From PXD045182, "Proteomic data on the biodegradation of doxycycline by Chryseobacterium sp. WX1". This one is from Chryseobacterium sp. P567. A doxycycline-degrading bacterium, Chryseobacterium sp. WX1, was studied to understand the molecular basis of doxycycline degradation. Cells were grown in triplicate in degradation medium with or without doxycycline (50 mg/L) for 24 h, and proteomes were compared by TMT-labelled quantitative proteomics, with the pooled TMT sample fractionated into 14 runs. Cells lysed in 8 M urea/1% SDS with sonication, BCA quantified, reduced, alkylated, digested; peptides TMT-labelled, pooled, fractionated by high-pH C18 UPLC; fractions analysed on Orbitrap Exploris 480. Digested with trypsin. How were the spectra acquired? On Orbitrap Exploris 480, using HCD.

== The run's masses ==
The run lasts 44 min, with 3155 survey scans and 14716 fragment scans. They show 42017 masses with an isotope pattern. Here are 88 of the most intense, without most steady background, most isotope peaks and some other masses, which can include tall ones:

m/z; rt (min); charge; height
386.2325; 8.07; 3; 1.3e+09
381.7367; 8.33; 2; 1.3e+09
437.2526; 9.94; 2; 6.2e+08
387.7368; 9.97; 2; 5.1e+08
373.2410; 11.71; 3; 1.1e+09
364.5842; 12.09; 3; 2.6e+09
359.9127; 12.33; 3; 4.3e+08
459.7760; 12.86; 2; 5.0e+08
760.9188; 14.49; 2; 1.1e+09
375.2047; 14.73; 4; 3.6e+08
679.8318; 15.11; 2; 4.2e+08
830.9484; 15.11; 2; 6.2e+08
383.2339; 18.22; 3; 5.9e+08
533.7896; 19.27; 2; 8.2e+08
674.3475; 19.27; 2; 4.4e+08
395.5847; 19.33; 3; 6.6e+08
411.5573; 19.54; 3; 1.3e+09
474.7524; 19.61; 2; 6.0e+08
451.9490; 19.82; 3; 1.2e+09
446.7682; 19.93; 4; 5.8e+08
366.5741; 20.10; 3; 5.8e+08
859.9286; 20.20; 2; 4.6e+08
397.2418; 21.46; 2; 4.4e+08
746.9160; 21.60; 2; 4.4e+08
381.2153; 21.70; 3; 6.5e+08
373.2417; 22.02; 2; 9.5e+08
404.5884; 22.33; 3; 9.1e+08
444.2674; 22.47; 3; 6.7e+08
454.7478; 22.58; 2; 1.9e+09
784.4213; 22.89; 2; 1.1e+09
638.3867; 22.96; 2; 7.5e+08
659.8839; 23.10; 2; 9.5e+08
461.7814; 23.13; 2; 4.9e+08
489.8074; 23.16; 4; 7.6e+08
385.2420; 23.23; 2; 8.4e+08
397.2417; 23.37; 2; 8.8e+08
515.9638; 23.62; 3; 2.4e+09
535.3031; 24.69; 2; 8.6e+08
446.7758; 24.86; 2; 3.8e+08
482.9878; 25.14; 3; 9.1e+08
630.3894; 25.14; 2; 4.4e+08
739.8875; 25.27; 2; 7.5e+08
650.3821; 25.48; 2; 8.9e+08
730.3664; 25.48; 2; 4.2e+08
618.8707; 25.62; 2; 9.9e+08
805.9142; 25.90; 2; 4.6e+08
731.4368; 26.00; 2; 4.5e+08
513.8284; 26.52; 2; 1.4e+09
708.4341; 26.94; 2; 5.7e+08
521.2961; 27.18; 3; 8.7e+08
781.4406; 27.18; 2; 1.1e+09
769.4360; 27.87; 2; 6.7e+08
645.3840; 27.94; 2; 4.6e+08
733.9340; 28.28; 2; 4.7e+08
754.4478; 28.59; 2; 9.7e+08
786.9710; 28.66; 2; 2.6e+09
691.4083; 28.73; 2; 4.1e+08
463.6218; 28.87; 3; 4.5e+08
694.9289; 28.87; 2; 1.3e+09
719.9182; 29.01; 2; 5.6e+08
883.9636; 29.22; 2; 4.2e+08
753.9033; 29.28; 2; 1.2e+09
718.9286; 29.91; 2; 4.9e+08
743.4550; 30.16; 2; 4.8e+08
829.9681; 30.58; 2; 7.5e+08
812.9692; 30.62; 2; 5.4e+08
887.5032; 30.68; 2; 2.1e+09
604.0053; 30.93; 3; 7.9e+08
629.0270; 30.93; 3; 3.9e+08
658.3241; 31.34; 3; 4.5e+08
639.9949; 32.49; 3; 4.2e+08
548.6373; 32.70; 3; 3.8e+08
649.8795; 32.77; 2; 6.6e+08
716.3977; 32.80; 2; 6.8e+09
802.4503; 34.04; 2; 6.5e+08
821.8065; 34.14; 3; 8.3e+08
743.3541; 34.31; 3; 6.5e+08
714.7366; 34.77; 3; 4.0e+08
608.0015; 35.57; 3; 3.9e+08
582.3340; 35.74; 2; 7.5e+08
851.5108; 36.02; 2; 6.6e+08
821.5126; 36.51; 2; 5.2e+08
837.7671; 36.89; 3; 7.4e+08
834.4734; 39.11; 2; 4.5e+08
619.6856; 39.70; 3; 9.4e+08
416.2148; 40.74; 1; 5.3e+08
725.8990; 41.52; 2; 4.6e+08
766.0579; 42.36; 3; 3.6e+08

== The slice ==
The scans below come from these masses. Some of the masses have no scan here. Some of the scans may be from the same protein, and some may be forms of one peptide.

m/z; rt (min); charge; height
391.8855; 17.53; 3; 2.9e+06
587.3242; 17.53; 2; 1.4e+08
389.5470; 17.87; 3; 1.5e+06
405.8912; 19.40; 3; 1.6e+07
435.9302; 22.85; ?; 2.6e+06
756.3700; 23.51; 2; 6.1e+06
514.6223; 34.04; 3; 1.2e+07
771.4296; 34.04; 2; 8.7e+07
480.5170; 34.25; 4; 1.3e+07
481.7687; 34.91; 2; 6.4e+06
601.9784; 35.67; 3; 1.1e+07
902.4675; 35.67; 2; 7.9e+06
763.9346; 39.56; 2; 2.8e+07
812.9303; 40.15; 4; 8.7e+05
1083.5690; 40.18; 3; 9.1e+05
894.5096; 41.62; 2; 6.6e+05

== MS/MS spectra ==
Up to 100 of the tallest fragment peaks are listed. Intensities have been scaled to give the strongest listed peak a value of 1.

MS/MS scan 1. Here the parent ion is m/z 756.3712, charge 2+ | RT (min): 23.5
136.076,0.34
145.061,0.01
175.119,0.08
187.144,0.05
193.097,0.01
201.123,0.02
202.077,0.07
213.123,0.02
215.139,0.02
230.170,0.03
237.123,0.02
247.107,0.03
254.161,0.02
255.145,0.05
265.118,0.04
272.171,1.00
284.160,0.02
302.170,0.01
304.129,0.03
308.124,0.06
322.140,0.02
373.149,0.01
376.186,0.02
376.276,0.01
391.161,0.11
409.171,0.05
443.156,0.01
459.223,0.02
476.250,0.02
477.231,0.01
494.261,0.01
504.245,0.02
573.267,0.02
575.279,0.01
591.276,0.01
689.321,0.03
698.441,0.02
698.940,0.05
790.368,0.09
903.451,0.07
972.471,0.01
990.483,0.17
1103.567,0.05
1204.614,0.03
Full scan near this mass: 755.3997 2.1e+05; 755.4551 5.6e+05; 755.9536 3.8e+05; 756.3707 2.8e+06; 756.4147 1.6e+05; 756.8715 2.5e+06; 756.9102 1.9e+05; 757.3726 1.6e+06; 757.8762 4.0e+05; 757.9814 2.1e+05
Suggested sequence: SGYTLSLTNTSDPR (99%)
From: a variant or close relative of L-lysine-epsilon aminotransferase (EU348_22120, A0A411DTT3, Chryseobacterium indologenes)
Marked peaks: y1 (175.119), y2 (272.171), y5 (575.279), y6 (689.321), y7 (790.368), y8 (903.451), y9 (990.483), y10 (1103.567), y11 (1204.614), b2 (145.061), b3 (308.124), b4 (409.171), y2-H2O (254.161), y2-NH3 (255.145), y9-H2O (972.471), b4-H2O (391.161), b5-H2O (504.245), b6-H2O (591.276), int. TL-CO (187.144), int. LS (201.123), int. TL (215.139), int. YT-CO (237.123), int. YT-H2O (247.107), int. YT (265.118), int. TLS-H2O (284.160), int. TLS (302.170), int. GYT-H2O (304.129), int. GYT (322.140), imm(Y) (136.076)

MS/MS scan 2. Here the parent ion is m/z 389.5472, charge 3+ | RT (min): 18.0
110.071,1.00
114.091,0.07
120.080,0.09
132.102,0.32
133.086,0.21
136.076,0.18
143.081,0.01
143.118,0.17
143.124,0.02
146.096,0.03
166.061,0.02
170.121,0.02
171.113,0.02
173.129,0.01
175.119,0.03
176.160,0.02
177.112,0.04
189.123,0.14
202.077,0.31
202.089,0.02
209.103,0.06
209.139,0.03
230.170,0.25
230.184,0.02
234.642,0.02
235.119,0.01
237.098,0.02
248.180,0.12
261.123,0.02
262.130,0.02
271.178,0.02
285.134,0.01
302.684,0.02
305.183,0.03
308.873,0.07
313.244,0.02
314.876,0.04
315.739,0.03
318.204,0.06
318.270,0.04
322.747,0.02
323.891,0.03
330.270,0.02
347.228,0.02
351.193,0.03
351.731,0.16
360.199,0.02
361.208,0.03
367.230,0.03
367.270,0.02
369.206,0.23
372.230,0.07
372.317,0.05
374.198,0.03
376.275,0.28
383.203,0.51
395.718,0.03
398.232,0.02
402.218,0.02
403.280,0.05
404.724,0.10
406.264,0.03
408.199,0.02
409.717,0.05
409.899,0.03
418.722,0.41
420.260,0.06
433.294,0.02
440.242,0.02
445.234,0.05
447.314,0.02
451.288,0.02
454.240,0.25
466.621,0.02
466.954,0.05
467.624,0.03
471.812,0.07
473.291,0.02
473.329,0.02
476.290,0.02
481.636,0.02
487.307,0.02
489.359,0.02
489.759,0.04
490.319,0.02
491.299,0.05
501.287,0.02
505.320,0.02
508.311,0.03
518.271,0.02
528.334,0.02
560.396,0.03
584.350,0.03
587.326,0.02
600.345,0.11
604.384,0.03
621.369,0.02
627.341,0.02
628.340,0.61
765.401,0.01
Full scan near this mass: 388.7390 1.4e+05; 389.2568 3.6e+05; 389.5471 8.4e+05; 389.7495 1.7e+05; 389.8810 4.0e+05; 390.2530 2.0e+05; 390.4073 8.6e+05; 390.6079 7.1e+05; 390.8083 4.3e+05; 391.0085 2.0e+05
Suggested sequence: (tmt)-FGGHHAAAGL (95%)
From: Single-stranded-DNA-specific exonuclease RecJ (recJ, A0A1Z3W7H8, Chryseobacterium indologenes)
Marked peaks: y1 (132.102), y2 (189.123), b4 (628.340), b5 (765.401), b5^2 (383.203), b6^2 (418.722), b7^2 (454.240), b8^2 (489.759), b9^2 (518.271), y1-H2O (114.091), y2-H2O (171.113), b5-H2O^2 (374.198), b6-H2O^2 (409.717), b7-H2O^2 (445.234), a2 (406.264), a4 (600.345), int. AA (143.081), int. HA (209.103), imm(H) (110.071), imm(F) (120.080), tag ion (230.170)

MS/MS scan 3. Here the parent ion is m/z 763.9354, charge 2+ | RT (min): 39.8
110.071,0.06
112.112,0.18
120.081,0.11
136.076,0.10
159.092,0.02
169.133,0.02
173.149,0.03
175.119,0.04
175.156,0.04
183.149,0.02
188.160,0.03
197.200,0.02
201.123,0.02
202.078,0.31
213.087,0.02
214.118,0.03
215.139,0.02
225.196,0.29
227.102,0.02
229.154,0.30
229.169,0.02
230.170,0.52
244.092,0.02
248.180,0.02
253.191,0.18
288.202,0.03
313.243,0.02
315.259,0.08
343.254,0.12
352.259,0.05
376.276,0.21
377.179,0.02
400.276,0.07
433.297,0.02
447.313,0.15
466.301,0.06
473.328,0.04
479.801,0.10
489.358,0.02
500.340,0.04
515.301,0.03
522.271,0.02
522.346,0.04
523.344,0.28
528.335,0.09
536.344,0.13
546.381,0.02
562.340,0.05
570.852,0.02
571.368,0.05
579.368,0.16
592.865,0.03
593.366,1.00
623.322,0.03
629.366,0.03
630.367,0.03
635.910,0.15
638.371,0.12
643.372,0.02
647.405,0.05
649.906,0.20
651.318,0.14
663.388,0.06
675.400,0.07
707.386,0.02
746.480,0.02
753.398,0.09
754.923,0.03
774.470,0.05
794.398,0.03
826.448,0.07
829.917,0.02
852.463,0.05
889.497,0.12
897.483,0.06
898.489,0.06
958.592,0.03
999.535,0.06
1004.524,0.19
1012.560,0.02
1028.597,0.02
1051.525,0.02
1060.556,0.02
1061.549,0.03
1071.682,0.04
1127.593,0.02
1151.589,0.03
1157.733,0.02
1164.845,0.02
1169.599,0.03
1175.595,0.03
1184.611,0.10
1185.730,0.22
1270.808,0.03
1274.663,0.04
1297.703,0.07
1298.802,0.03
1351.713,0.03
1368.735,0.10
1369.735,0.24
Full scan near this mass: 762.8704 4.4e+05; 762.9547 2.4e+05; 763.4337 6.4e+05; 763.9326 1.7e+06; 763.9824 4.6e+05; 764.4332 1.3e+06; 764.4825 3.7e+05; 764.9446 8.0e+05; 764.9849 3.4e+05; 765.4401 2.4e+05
Suggested sequence: (tmt)-LGQFVDDFK(tmt) (99%)
From: Single-stranded-DNA-specific exonuclease RecJ (recJ, A0A1Z3W7H8, Chryseobacterium indologenes)
Marked peaks: y1 (376.276), y2 (523.344), y3 (638.371), y4 (753.398), y5 (852.463), y6 (999.535), y7 (1127.593), y8 (1184.611), b1 (343.254), b2 (400.276), b3 (528.335), b4 (675.400), b5 (774.470), b6 (889.497), b7 (1004.524), b8 (1151.589), a1 (315.259), a3 (500.340), a4 (647.405), a5 (746.480), prec-H2O^2 (754.923), imm(F) (120.081), tag ion (230.170)

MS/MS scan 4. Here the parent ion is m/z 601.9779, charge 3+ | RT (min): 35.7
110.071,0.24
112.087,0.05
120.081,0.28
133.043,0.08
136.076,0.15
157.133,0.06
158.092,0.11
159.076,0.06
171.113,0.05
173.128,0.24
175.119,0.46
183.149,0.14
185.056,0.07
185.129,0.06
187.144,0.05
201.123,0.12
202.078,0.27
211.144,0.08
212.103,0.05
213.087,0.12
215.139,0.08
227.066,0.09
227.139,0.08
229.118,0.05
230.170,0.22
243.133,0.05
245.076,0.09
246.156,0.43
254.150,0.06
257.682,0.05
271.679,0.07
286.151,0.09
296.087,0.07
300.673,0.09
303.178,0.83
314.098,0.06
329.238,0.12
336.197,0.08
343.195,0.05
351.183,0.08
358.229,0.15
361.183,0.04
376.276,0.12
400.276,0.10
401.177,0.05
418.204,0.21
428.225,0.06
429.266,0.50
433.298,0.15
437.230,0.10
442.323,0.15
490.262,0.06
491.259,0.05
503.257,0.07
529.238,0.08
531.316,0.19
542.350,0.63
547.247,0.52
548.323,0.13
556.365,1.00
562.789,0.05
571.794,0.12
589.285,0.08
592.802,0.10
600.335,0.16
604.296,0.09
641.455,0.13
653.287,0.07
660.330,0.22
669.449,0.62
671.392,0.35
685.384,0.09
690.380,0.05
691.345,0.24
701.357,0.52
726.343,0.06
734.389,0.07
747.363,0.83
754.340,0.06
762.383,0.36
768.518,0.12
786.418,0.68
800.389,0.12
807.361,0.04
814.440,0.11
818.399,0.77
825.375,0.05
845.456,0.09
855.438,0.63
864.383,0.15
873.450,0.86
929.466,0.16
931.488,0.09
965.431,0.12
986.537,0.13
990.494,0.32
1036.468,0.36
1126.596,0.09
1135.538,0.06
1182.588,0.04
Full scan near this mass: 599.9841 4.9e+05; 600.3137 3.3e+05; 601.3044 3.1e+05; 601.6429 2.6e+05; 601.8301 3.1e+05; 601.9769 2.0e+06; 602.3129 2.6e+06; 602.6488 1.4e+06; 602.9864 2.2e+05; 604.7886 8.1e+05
Suggested sequence: (tmt)-GLMC(cam)AIDLPTAEQR (90%)
From: L-lysine-epsilon aminotransferase (EU348_22120, A0A411DTT3, Chryseobacterium indologenes)
Marked peaks: y1 (175.119), y2 (303.178), y4 (503.257), y6 (701.357), y6^2 (351.183), y7 (814.440), y8 (929.466), b2 (400.276), b3 (531.316), b4 (691.345), b5 (762.383), b7 (990.494), y1-NH3 (158.092), y2-NH3 (286.151), a5 (734.389), imm(R-NH3) (112.087), imm(C(cam)) (133.043), tag ion (230.170)

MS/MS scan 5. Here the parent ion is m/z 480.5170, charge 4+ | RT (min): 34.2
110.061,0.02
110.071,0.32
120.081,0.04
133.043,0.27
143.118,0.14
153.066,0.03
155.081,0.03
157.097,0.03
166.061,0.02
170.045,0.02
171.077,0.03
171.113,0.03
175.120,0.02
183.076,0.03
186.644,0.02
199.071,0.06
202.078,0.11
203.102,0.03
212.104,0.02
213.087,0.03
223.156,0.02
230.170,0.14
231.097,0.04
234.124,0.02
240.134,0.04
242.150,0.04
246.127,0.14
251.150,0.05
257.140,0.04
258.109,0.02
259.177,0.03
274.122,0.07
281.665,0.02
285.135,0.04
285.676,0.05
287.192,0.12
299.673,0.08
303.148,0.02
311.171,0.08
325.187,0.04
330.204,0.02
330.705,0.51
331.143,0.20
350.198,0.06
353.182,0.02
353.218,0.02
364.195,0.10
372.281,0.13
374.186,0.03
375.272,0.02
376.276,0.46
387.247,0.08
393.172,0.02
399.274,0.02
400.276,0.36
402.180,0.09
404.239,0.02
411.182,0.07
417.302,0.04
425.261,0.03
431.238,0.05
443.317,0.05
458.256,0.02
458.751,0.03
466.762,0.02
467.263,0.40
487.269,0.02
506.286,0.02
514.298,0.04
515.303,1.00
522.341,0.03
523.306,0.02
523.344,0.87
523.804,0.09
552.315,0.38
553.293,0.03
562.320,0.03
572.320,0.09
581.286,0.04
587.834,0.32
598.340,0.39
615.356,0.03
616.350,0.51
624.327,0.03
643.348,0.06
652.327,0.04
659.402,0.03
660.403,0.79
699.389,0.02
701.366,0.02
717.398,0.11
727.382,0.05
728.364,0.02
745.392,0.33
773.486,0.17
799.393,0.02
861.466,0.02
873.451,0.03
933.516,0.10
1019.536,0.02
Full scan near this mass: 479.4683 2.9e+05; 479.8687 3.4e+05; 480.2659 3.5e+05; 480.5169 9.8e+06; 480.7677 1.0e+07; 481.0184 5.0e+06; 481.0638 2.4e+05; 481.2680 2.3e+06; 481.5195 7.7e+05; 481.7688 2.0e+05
Suggested sequence: (tmt)-GLDTEAGIC(cam)IHFK(tmt) (99%)
From: L-lysine-epsilon aminotransferase (EU348_22120, A0A411DTT3, Chryseobacterium indologenes)
Marked peaks: y1 (376.276), y2 (523.344), y3 (660.403), y3^2 (330.705), y4 (773.486), y4^2 (387.247), y5 (933.516), y5^2 (467.263), y6^2 (523.804), y7^2 (552.315), y8^2 (587.834), b1 (287.192), b2 (400.276), b3 (515.303), b4 (616.350), b5 (745.392), b7 (873.451), y5-NH3^2 (458.751), y9-H2O^2 (643.348), b4-H2O (598.340), b5-H2O (727.382), a2 (372.281), a5 (717.398), int. GI-CO (143.118), int. GI (171.113), int. TE-CO (203.102), int. TE-H2O (213.087), int. IH-CO (223.156), int. TE (231.097), int. AGI (242.150), int. IC(cam)-CO (246.127), int. IH (251.150), int. HF-CO (257.140), int. EAG (258.109), int. IC(cam) (274.122), int. HF (285.135), int. GIC(cam) (331.143), int. AGIC(cam) (402.180), int. C(cam)IH (411.182), imm(H) (110.071), imm(F) (120.081), imm(C(cam)) (133.043), tag ion (230.170)

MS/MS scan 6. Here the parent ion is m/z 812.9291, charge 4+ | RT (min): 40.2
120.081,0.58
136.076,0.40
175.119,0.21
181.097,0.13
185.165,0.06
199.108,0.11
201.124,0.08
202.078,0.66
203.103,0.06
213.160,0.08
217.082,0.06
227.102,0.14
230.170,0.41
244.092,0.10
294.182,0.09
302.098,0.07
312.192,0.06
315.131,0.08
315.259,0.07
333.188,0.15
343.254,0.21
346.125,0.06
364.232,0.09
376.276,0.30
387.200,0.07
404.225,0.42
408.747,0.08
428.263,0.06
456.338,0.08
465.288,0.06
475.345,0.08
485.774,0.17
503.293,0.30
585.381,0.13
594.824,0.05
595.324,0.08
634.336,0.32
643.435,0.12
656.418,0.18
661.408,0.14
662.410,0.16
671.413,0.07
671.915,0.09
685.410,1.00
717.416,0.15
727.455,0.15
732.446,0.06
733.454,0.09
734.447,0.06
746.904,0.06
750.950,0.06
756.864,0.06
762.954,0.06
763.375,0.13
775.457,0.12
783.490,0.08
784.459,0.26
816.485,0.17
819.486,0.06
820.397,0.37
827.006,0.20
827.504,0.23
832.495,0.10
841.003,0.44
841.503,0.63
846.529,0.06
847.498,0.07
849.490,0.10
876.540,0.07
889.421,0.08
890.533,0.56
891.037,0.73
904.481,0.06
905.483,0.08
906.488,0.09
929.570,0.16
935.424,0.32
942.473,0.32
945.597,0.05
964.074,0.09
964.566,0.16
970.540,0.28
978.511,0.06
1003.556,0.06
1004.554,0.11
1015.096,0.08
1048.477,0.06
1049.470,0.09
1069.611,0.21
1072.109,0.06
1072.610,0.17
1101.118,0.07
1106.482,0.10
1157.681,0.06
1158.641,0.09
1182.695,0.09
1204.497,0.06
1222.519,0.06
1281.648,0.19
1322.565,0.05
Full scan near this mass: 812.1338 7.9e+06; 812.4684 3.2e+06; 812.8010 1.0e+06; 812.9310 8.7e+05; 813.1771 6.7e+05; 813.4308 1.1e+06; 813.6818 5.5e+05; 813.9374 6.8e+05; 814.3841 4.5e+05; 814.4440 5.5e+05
Suggested sequence: (tmt)-LIETYYK(tmt)PTLVFTDGNN(deam)GEMVASAR (99%)
From: Single-stranded-DNA-specific exonuclease RecJ (recJ, A0A1Z3W7H8, Chryseobacterium indologenes)
Marked peaks: y1 (175.119), y3 (333.188), y4 (404.225), y5 (503.293), y6 (634.336), y7 (763.375), y8 (820.397), y9 (935.424), y10 (1049.470), y11 (1106.482), y13 (1322.565), b1 (343.254), b2 (456.338), b3 (585.381), b5 (849.490), b7^2 (685.410), b9^2 (784.459), b10^2 (841.003), b11^2 (890.533), b12^2 (964.074), b14^2 (1072.109), y4-NH3 (387.200), y12-NH3 (1204.497), b9-H2O^2 (775.457), b10-NH3^2 (832.495), a1 (315.259), int. PT-H2O (181.097), int. LV-CO (185.165), int. PT (199.108), int. LV (213.160), int. TD (217.082), int. PTL-H2O (294.182), int. N(deam)GE (302.098), int. PTL (312.192), imm(F) (120.081), imm(Y) (136.076), tag ion (230.170), b10^2 iso1 (841.503), b11^2 iso1 (891.037)

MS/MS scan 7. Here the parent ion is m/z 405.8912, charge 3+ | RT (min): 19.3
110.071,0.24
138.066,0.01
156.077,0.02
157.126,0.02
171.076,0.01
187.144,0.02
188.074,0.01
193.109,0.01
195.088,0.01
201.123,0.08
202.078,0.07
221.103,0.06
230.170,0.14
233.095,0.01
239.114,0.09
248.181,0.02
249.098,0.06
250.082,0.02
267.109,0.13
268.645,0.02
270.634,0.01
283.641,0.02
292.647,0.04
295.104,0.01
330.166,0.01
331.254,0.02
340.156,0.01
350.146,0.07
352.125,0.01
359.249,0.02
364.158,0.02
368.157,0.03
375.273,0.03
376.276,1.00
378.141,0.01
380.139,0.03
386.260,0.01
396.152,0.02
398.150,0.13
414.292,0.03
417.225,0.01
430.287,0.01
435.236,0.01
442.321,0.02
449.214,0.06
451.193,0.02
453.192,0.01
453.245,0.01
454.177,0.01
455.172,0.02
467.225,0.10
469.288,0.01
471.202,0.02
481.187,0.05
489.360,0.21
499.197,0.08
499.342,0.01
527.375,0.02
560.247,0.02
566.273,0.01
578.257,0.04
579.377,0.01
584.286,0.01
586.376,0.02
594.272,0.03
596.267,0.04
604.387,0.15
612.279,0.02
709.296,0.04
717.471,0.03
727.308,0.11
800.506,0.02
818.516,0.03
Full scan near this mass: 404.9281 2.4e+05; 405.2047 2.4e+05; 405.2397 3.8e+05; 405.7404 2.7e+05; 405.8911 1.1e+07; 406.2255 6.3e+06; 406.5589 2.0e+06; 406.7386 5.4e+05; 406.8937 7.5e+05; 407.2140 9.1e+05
Suggested sequence: MEHTLDIK(tmt) (99%)
From: L-lysine-epsilon aminotransferase (EU348_22120, A0A411DTT3, Chryseobacterium indologenes)
Marked peaks: y1 (376.276), y2 (489.360), y3 (604.387), y4 (717.471), y5 (818.516), b3 (398.150), b4 (499.197), b5 (612.279), b6 (727.308), b6^2 (364.158), y1-NH3 (359.249), y3-H2O (586.376), y5-H2O (800.506), y6-H2O^2 (469.288), b3-H2O (380.139), b4-H2O (481.187), b5-H2O (594.272), b6-H2O (709.296), a2 (233.095), a4 (471.202), a5 (584.286), int. HT-H2O (221.103), int. HT (239.114), int. EH-H2O (249.098), int. EH (267.109), int. TLD (330.166), int. EHT-H2O (350.146), int. EHT (368.157), int. HTLD (467.225), imm(H) (110.071), tag ion (230.170)

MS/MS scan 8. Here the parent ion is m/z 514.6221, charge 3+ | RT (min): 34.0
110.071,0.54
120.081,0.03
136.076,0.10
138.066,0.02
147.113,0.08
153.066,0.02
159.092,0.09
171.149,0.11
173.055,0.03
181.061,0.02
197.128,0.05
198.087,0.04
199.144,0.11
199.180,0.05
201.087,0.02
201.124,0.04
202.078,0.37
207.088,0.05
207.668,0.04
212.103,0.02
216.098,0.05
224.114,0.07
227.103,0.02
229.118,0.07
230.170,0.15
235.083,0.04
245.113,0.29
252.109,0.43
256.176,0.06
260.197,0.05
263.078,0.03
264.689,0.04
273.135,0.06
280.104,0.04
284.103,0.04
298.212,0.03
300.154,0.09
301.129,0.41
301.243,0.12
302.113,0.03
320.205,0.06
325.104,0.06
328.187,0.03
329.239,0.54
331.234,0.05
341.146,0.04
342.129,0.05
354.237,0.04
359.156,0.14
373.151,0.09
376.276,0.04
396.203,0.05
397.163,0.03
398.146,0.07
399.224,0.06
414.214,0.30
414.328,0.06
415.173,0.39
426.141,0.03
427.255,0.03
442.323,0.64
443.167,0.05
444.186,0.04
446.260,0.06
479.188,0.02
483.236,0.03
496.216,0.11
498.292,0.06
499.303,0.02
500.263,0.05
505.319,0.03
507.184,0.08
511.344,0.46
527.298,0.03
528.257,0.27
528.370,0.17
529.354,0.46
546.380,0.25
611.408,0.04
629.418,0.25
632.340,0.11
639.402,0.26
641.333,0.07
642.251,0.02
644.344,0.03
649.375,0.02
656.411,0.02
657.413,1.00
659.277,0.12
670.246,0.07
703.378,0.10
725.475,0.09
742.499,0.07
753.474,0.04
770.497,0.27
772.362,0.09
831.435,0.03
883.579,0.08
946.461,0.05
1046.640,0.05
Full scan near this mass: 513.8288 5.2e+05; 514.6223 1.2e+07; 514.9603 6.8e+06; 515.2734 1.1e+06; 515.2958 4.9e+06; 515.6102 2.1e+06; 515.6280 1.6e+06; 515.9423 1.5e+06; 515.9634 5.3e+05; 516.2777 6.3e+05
Suggested sequence: (tmt)-VISQIIYHNPE (99%)
From: SH3 domain-containing protein (EU348_03785, A0A411DJ95, Chryseobacterium indologenes)
Marked peaks: y2 (245.113), y3 (359.156), y4 (496.216), y5 (659.277), y6 (772.362), b1 (329.239), b2 (442.323), b3 (529.354), b4 (657.413), b5 (770.497), b6 (883.579), b7 (1046.640), b9^2 (649.375), y2-H2O (227.103), y3-H2O (341.146), y3-NH3 (342.129), y4-NH3 (479.188), y5-NH3 (642.251), b3-H2O (511.344), b4-H2O (639.402), b5-NH3 (753.474), a1 (301.243), a2 (414.328), a4 (629.418), a5 (742.499), int. SQ-H2O (198.087), int. IS (201.124), int. NP (212.103), int. SQ (216.098), int. HN-CO (224.114), int. HN (252.109), int. YH-CO (273.135), int. YH (301.129), int. IYH (414.214), int. YHN (415.173), int. IIYH (527.298), int. IYHN (528.257), imm(H) (110.071), imm(Y) (136.076), tag ion (230.170)

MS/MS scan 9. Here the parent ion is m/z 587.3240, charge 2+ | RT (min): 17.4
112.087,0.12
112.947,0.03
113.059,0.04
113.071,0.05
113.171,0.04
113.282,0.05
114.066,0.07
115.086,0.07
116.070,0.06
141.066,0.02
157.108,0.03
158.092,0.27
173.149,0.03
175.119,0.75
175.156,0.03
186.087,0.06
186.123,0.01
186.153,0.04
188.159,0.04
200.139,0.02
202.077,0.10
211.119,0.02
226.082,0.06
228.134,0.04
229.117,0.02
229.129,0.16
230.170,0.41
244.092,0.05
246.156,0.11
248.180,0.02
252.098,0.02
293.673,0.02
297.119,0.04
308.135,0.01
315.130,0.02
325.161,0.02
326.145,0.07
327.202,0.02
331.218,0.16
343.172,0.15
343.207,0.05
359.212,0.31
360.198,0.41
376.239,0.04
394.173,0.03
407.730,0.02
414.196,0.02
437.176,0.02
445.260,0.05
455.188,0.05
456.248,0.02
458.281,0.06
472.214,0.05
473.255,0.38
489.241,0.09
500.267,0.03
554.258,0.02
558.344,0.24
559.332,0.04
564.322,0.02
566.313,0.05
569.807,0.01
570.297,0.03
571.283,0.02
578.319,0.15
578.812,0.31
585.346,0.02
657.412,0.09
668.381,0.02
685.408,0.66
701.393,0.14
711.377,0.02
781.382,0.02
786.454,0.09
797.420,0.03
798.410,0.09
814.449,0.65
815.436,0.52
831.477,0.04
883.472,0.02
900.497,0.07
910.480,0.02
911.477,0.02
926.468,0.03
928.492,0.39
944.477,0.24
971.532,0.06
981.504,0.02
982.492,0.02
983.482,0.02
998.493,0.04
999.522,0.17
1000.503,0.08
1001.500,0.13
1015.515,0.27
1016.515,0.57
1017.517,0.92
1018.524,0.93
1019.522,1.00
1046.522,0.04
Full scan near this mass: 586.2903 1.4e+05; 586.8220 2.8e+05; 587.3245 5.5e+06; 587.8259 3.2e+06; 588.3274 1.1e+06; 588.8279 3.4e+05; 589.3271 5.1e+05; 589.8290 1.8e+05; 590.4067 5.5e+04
Suggested sequence: (tmt)-ENLVENAR (90%)
From: L-lysine-epsilon aminotransferase (EU348_22120, A0A411DTT3, Chryseobacterium indologenes)
Marked peaks: y1 (175.119), y2 (246.156), y3 (360.198), y4 (489.241), y6 (701.393), y7 (815.436), b1 (359.212), b2 (473.255), b4 (685.408), b5 (814.449), b6 (928.492), b7 (999.522), y1-H2O (157.108), y1-NH3 (158.092), y2-NH3 (229.129), y3-NH3 (343.172), y4-NH3 (472.214), y5-H2O (570.297), y5-NH3 (571.283), y7-NH3 (798.410), b4-NH3 (668.381), b5-NH3 (797.420), b6-H2O (910.480), a1 (331.218), a2 (445.260), a3 (558.344), a4 (657.412), a5 (786.454), a6 (900.497), a7 (971.532), prec-H2O^2 (578.319), prec-NH3^2 (578.812), int. NA (186.087), int. NL-CO (200.139), int. EN-H2O (226.082), int. NL (228.134), int. VE (229.117), int. EN (244.092), int. ENA-H2O (297.119), int. ENA (315.130), int. NLV (327.202), int. VENA (414.196), int. NLVE (456.248), imm(R-NH3) (112.087), tag ion (230.170)

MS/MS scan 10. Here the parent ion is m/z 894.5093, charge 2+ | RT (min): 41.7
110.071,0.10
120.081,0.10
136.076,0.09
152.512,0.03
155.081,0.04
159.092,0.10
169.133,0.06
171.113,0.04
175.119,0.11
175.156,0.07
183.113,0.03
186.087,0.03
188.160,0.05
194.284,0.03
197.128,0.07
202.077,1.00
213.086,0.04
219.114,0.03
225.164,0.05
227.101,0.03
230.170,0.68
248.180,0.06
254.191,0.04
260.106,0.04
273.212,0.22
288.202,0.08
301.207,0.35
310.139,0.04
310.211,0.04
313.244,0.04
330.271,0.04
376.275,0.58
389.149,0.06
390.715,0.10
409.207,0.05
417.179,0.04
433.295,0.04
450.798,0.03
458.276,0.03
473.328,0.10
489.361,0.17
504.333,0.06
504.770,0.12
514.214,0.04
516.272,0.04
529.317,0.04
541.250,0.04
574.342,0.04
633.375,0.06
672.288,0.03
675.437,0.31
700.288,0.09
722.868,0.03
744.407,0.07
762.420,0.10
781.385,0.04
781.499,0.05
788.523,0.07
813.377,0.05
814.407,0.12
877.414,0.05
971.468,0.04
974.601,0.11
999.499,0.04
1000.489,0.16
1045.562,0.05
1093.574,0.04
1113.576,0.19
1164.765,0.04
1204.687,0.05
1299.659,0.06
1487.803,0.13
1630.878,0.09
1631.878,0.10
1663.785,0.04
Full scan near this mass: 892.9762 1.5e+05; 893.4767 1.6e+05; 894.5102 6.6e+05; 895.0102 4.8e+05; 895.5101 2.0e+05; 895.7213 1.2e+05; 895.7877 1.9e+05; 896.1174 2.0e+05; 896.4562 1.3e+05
Suggested sequence: (tmt)-APGETEWIWIK(tmt) (99%)
From: SH3 domain-containing protein (EU348_03785, A0A411DJ95, Chryseobacterium indologenes)
Marked peaks: y1 (376.275), y2 (489.361), y3 (675.437), y4 (788.523), y5 (974.601), y7 (1204.687), y10 (1487.803), y10^2 (744.407), b1 (301.207), b6 (814.407), b7 (1000.489), b8 (1113.576), b9 (1299.659), a1 (273.212), int. TEW (417.179), int. PGETE (514.214), int. PGETEW (700.288), imm(W) (159.092), tag ion (230.170)

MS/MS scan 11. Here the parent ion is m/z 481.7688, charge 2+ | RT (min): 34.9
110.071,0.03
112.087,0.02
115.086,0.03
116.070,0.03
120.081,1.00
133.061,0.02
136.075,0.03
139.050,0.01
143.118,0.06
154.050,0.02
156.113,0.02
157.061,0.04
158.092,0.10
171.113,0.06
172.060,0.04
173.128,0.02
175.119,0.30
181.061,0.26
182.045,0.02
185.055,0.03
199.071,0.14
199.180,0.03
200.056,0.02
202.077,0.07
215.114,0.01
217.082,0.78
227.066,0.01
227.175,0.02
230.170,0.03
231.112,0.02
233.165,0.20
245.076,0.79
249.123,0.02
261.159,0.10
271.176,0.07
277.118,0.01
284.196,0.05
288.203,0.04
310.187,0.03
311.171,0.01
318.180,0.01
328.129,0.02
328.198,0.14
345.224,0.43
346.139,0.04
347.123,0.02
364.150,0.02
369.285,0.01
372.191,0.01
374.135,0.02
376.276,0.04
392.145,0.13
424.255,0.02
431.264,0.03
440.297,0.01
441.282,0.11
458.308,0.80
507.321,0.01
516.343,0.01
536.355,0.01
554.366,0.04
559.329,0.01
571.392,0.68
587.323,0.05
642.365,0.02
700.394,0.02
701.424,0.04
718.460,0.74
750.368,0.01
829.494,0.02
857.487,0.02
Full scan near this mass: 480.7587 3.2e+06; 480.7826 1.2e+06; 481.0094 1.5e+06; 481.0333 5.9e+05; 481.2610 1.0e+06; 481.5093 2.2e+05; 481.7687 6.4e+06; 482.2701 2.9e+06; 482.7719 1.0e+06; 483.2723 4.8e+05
Suggested sequence: DEFLLGLR (99%)
From: L-lysine-epsilon aminotransferase (EU348_22120, A0A411DTT3, Chryseobacterium indologenes)
Marked peaks: y1 (175.119), y2 (288.203), y3 (345.224), y4 (458.308), y5 (571.392), y6 (718.460), y7^2 (424.255), b2 (245.076), b3 (392.145), y1-NH3 (158.092), y2-NH3 (271.176), y3-NH3 (328.198), y4-H2O (440.297), y4-NH3 (441.282), y5-NH3 (554.366), y7-H2O (829.494), b2-H2O (227.066), b3-H2O (374.135), a2 (217.082), a3 (364.150), int. LG-CO (143.118), int. LG (171.113), int. LL-CO (199.180), int. LL (227.175), int. FL-CO (233.165), int. EF-CO (249.123), int. FL (261.159), int. EF (277.118), int. LLG (284.196), int. FLLG (431.264), imm(R-NH3) (112.087), imm(F) (120.081)

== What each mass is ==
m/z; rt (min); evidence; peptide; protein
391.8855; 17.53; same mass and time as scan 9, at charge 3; (tmt)-ENLVENAR; L-lysine-epsilon aminotransferase (A0A411DTT3)
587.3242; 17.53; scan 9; (tmt)-ENLVENAR; L-lysine-epsilon aminotransferase (A0A411DTT3)
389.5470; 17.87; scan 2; (tmt)-FGGHHAAAGL; recJ
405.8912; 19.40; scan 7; MEHTLDIK(tmt); L-lysine-epsilon aminotransferase (A0A411DTT3)
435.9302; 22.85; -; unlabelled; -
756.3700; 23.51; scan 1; SGYTLSLTNTSDPR; a variant or close relative of L-lysine-epsilon aminotransferase (A0A411DTT3)
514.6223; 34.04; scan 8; (tmt)-VISQIIYHNPE; SH3 domain-containing protein (A0A411DJ95)
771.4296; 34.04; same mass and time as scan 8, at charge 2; (tmt)-VISQIIYHNPE; SH3 domain-containing protein (A0A411DJ95)
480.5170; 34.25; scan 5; (tmt)-GLDTEAGIC(cam)IHFK(tmt); L-lysine-epsilon aminotransferase (A0A411DTT3)
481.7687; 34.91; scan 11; DEFLLGLR; L-lysine-epsilon aminotransferase (A0A411DTT3)
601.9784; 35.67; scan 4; (tmt)-GLMC(cam)AIDLPTAEQR; L-lysine-epsilon aminotransferase (A0A411DTT3)
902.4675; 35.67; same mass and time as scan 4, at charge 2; (tmt)-GLMC(cam)AIDLPTAEQR; L-lysine-epsilon aminotransferase (A0A411DTT3)
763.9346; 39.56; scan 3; (tmt)-LGQFVDDFK(tmt); recJ
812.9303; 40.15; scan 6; (tmt)-LIETYYK(tmt)PTLVFTDGNN(deam)GEMVASAR; recJ
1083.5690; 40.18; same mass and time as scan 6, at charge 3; (tmt)-LIETYYK(tmt)PTLVFTDGNN(deam)GEMVASAR; recJ
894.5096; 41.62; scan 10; (tmt)-APGETEWIWIK(tmt); SH3 domain-containing protein (A0A411DJ95)

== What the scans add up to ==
- Scans 1, 4, 5, 7, 9 and 11: 6 peptides of L-lysine-epsilon aminotransferase (EU348_22120, A0A411DTT3, Chryseobacterium indologenes) or of its close relatives.
- Scans 2, 3 and 6: 3 peptides of Single-stranded-DNA-specific exonuclease RecJ (recJ, A0A1Z3W7H8, Chryseobacterium indologenes). These scans cover residues 370-394, 415-424 and 530-538 of its 570 residues.
- Scans 8 and 10: 2 peptides of SH3 domain-containing protein (EU348_03785, A0A411DJ95, Chryseobacterium indologenes). These scans cover residues 70-80 and 256-266 of its 266 residues.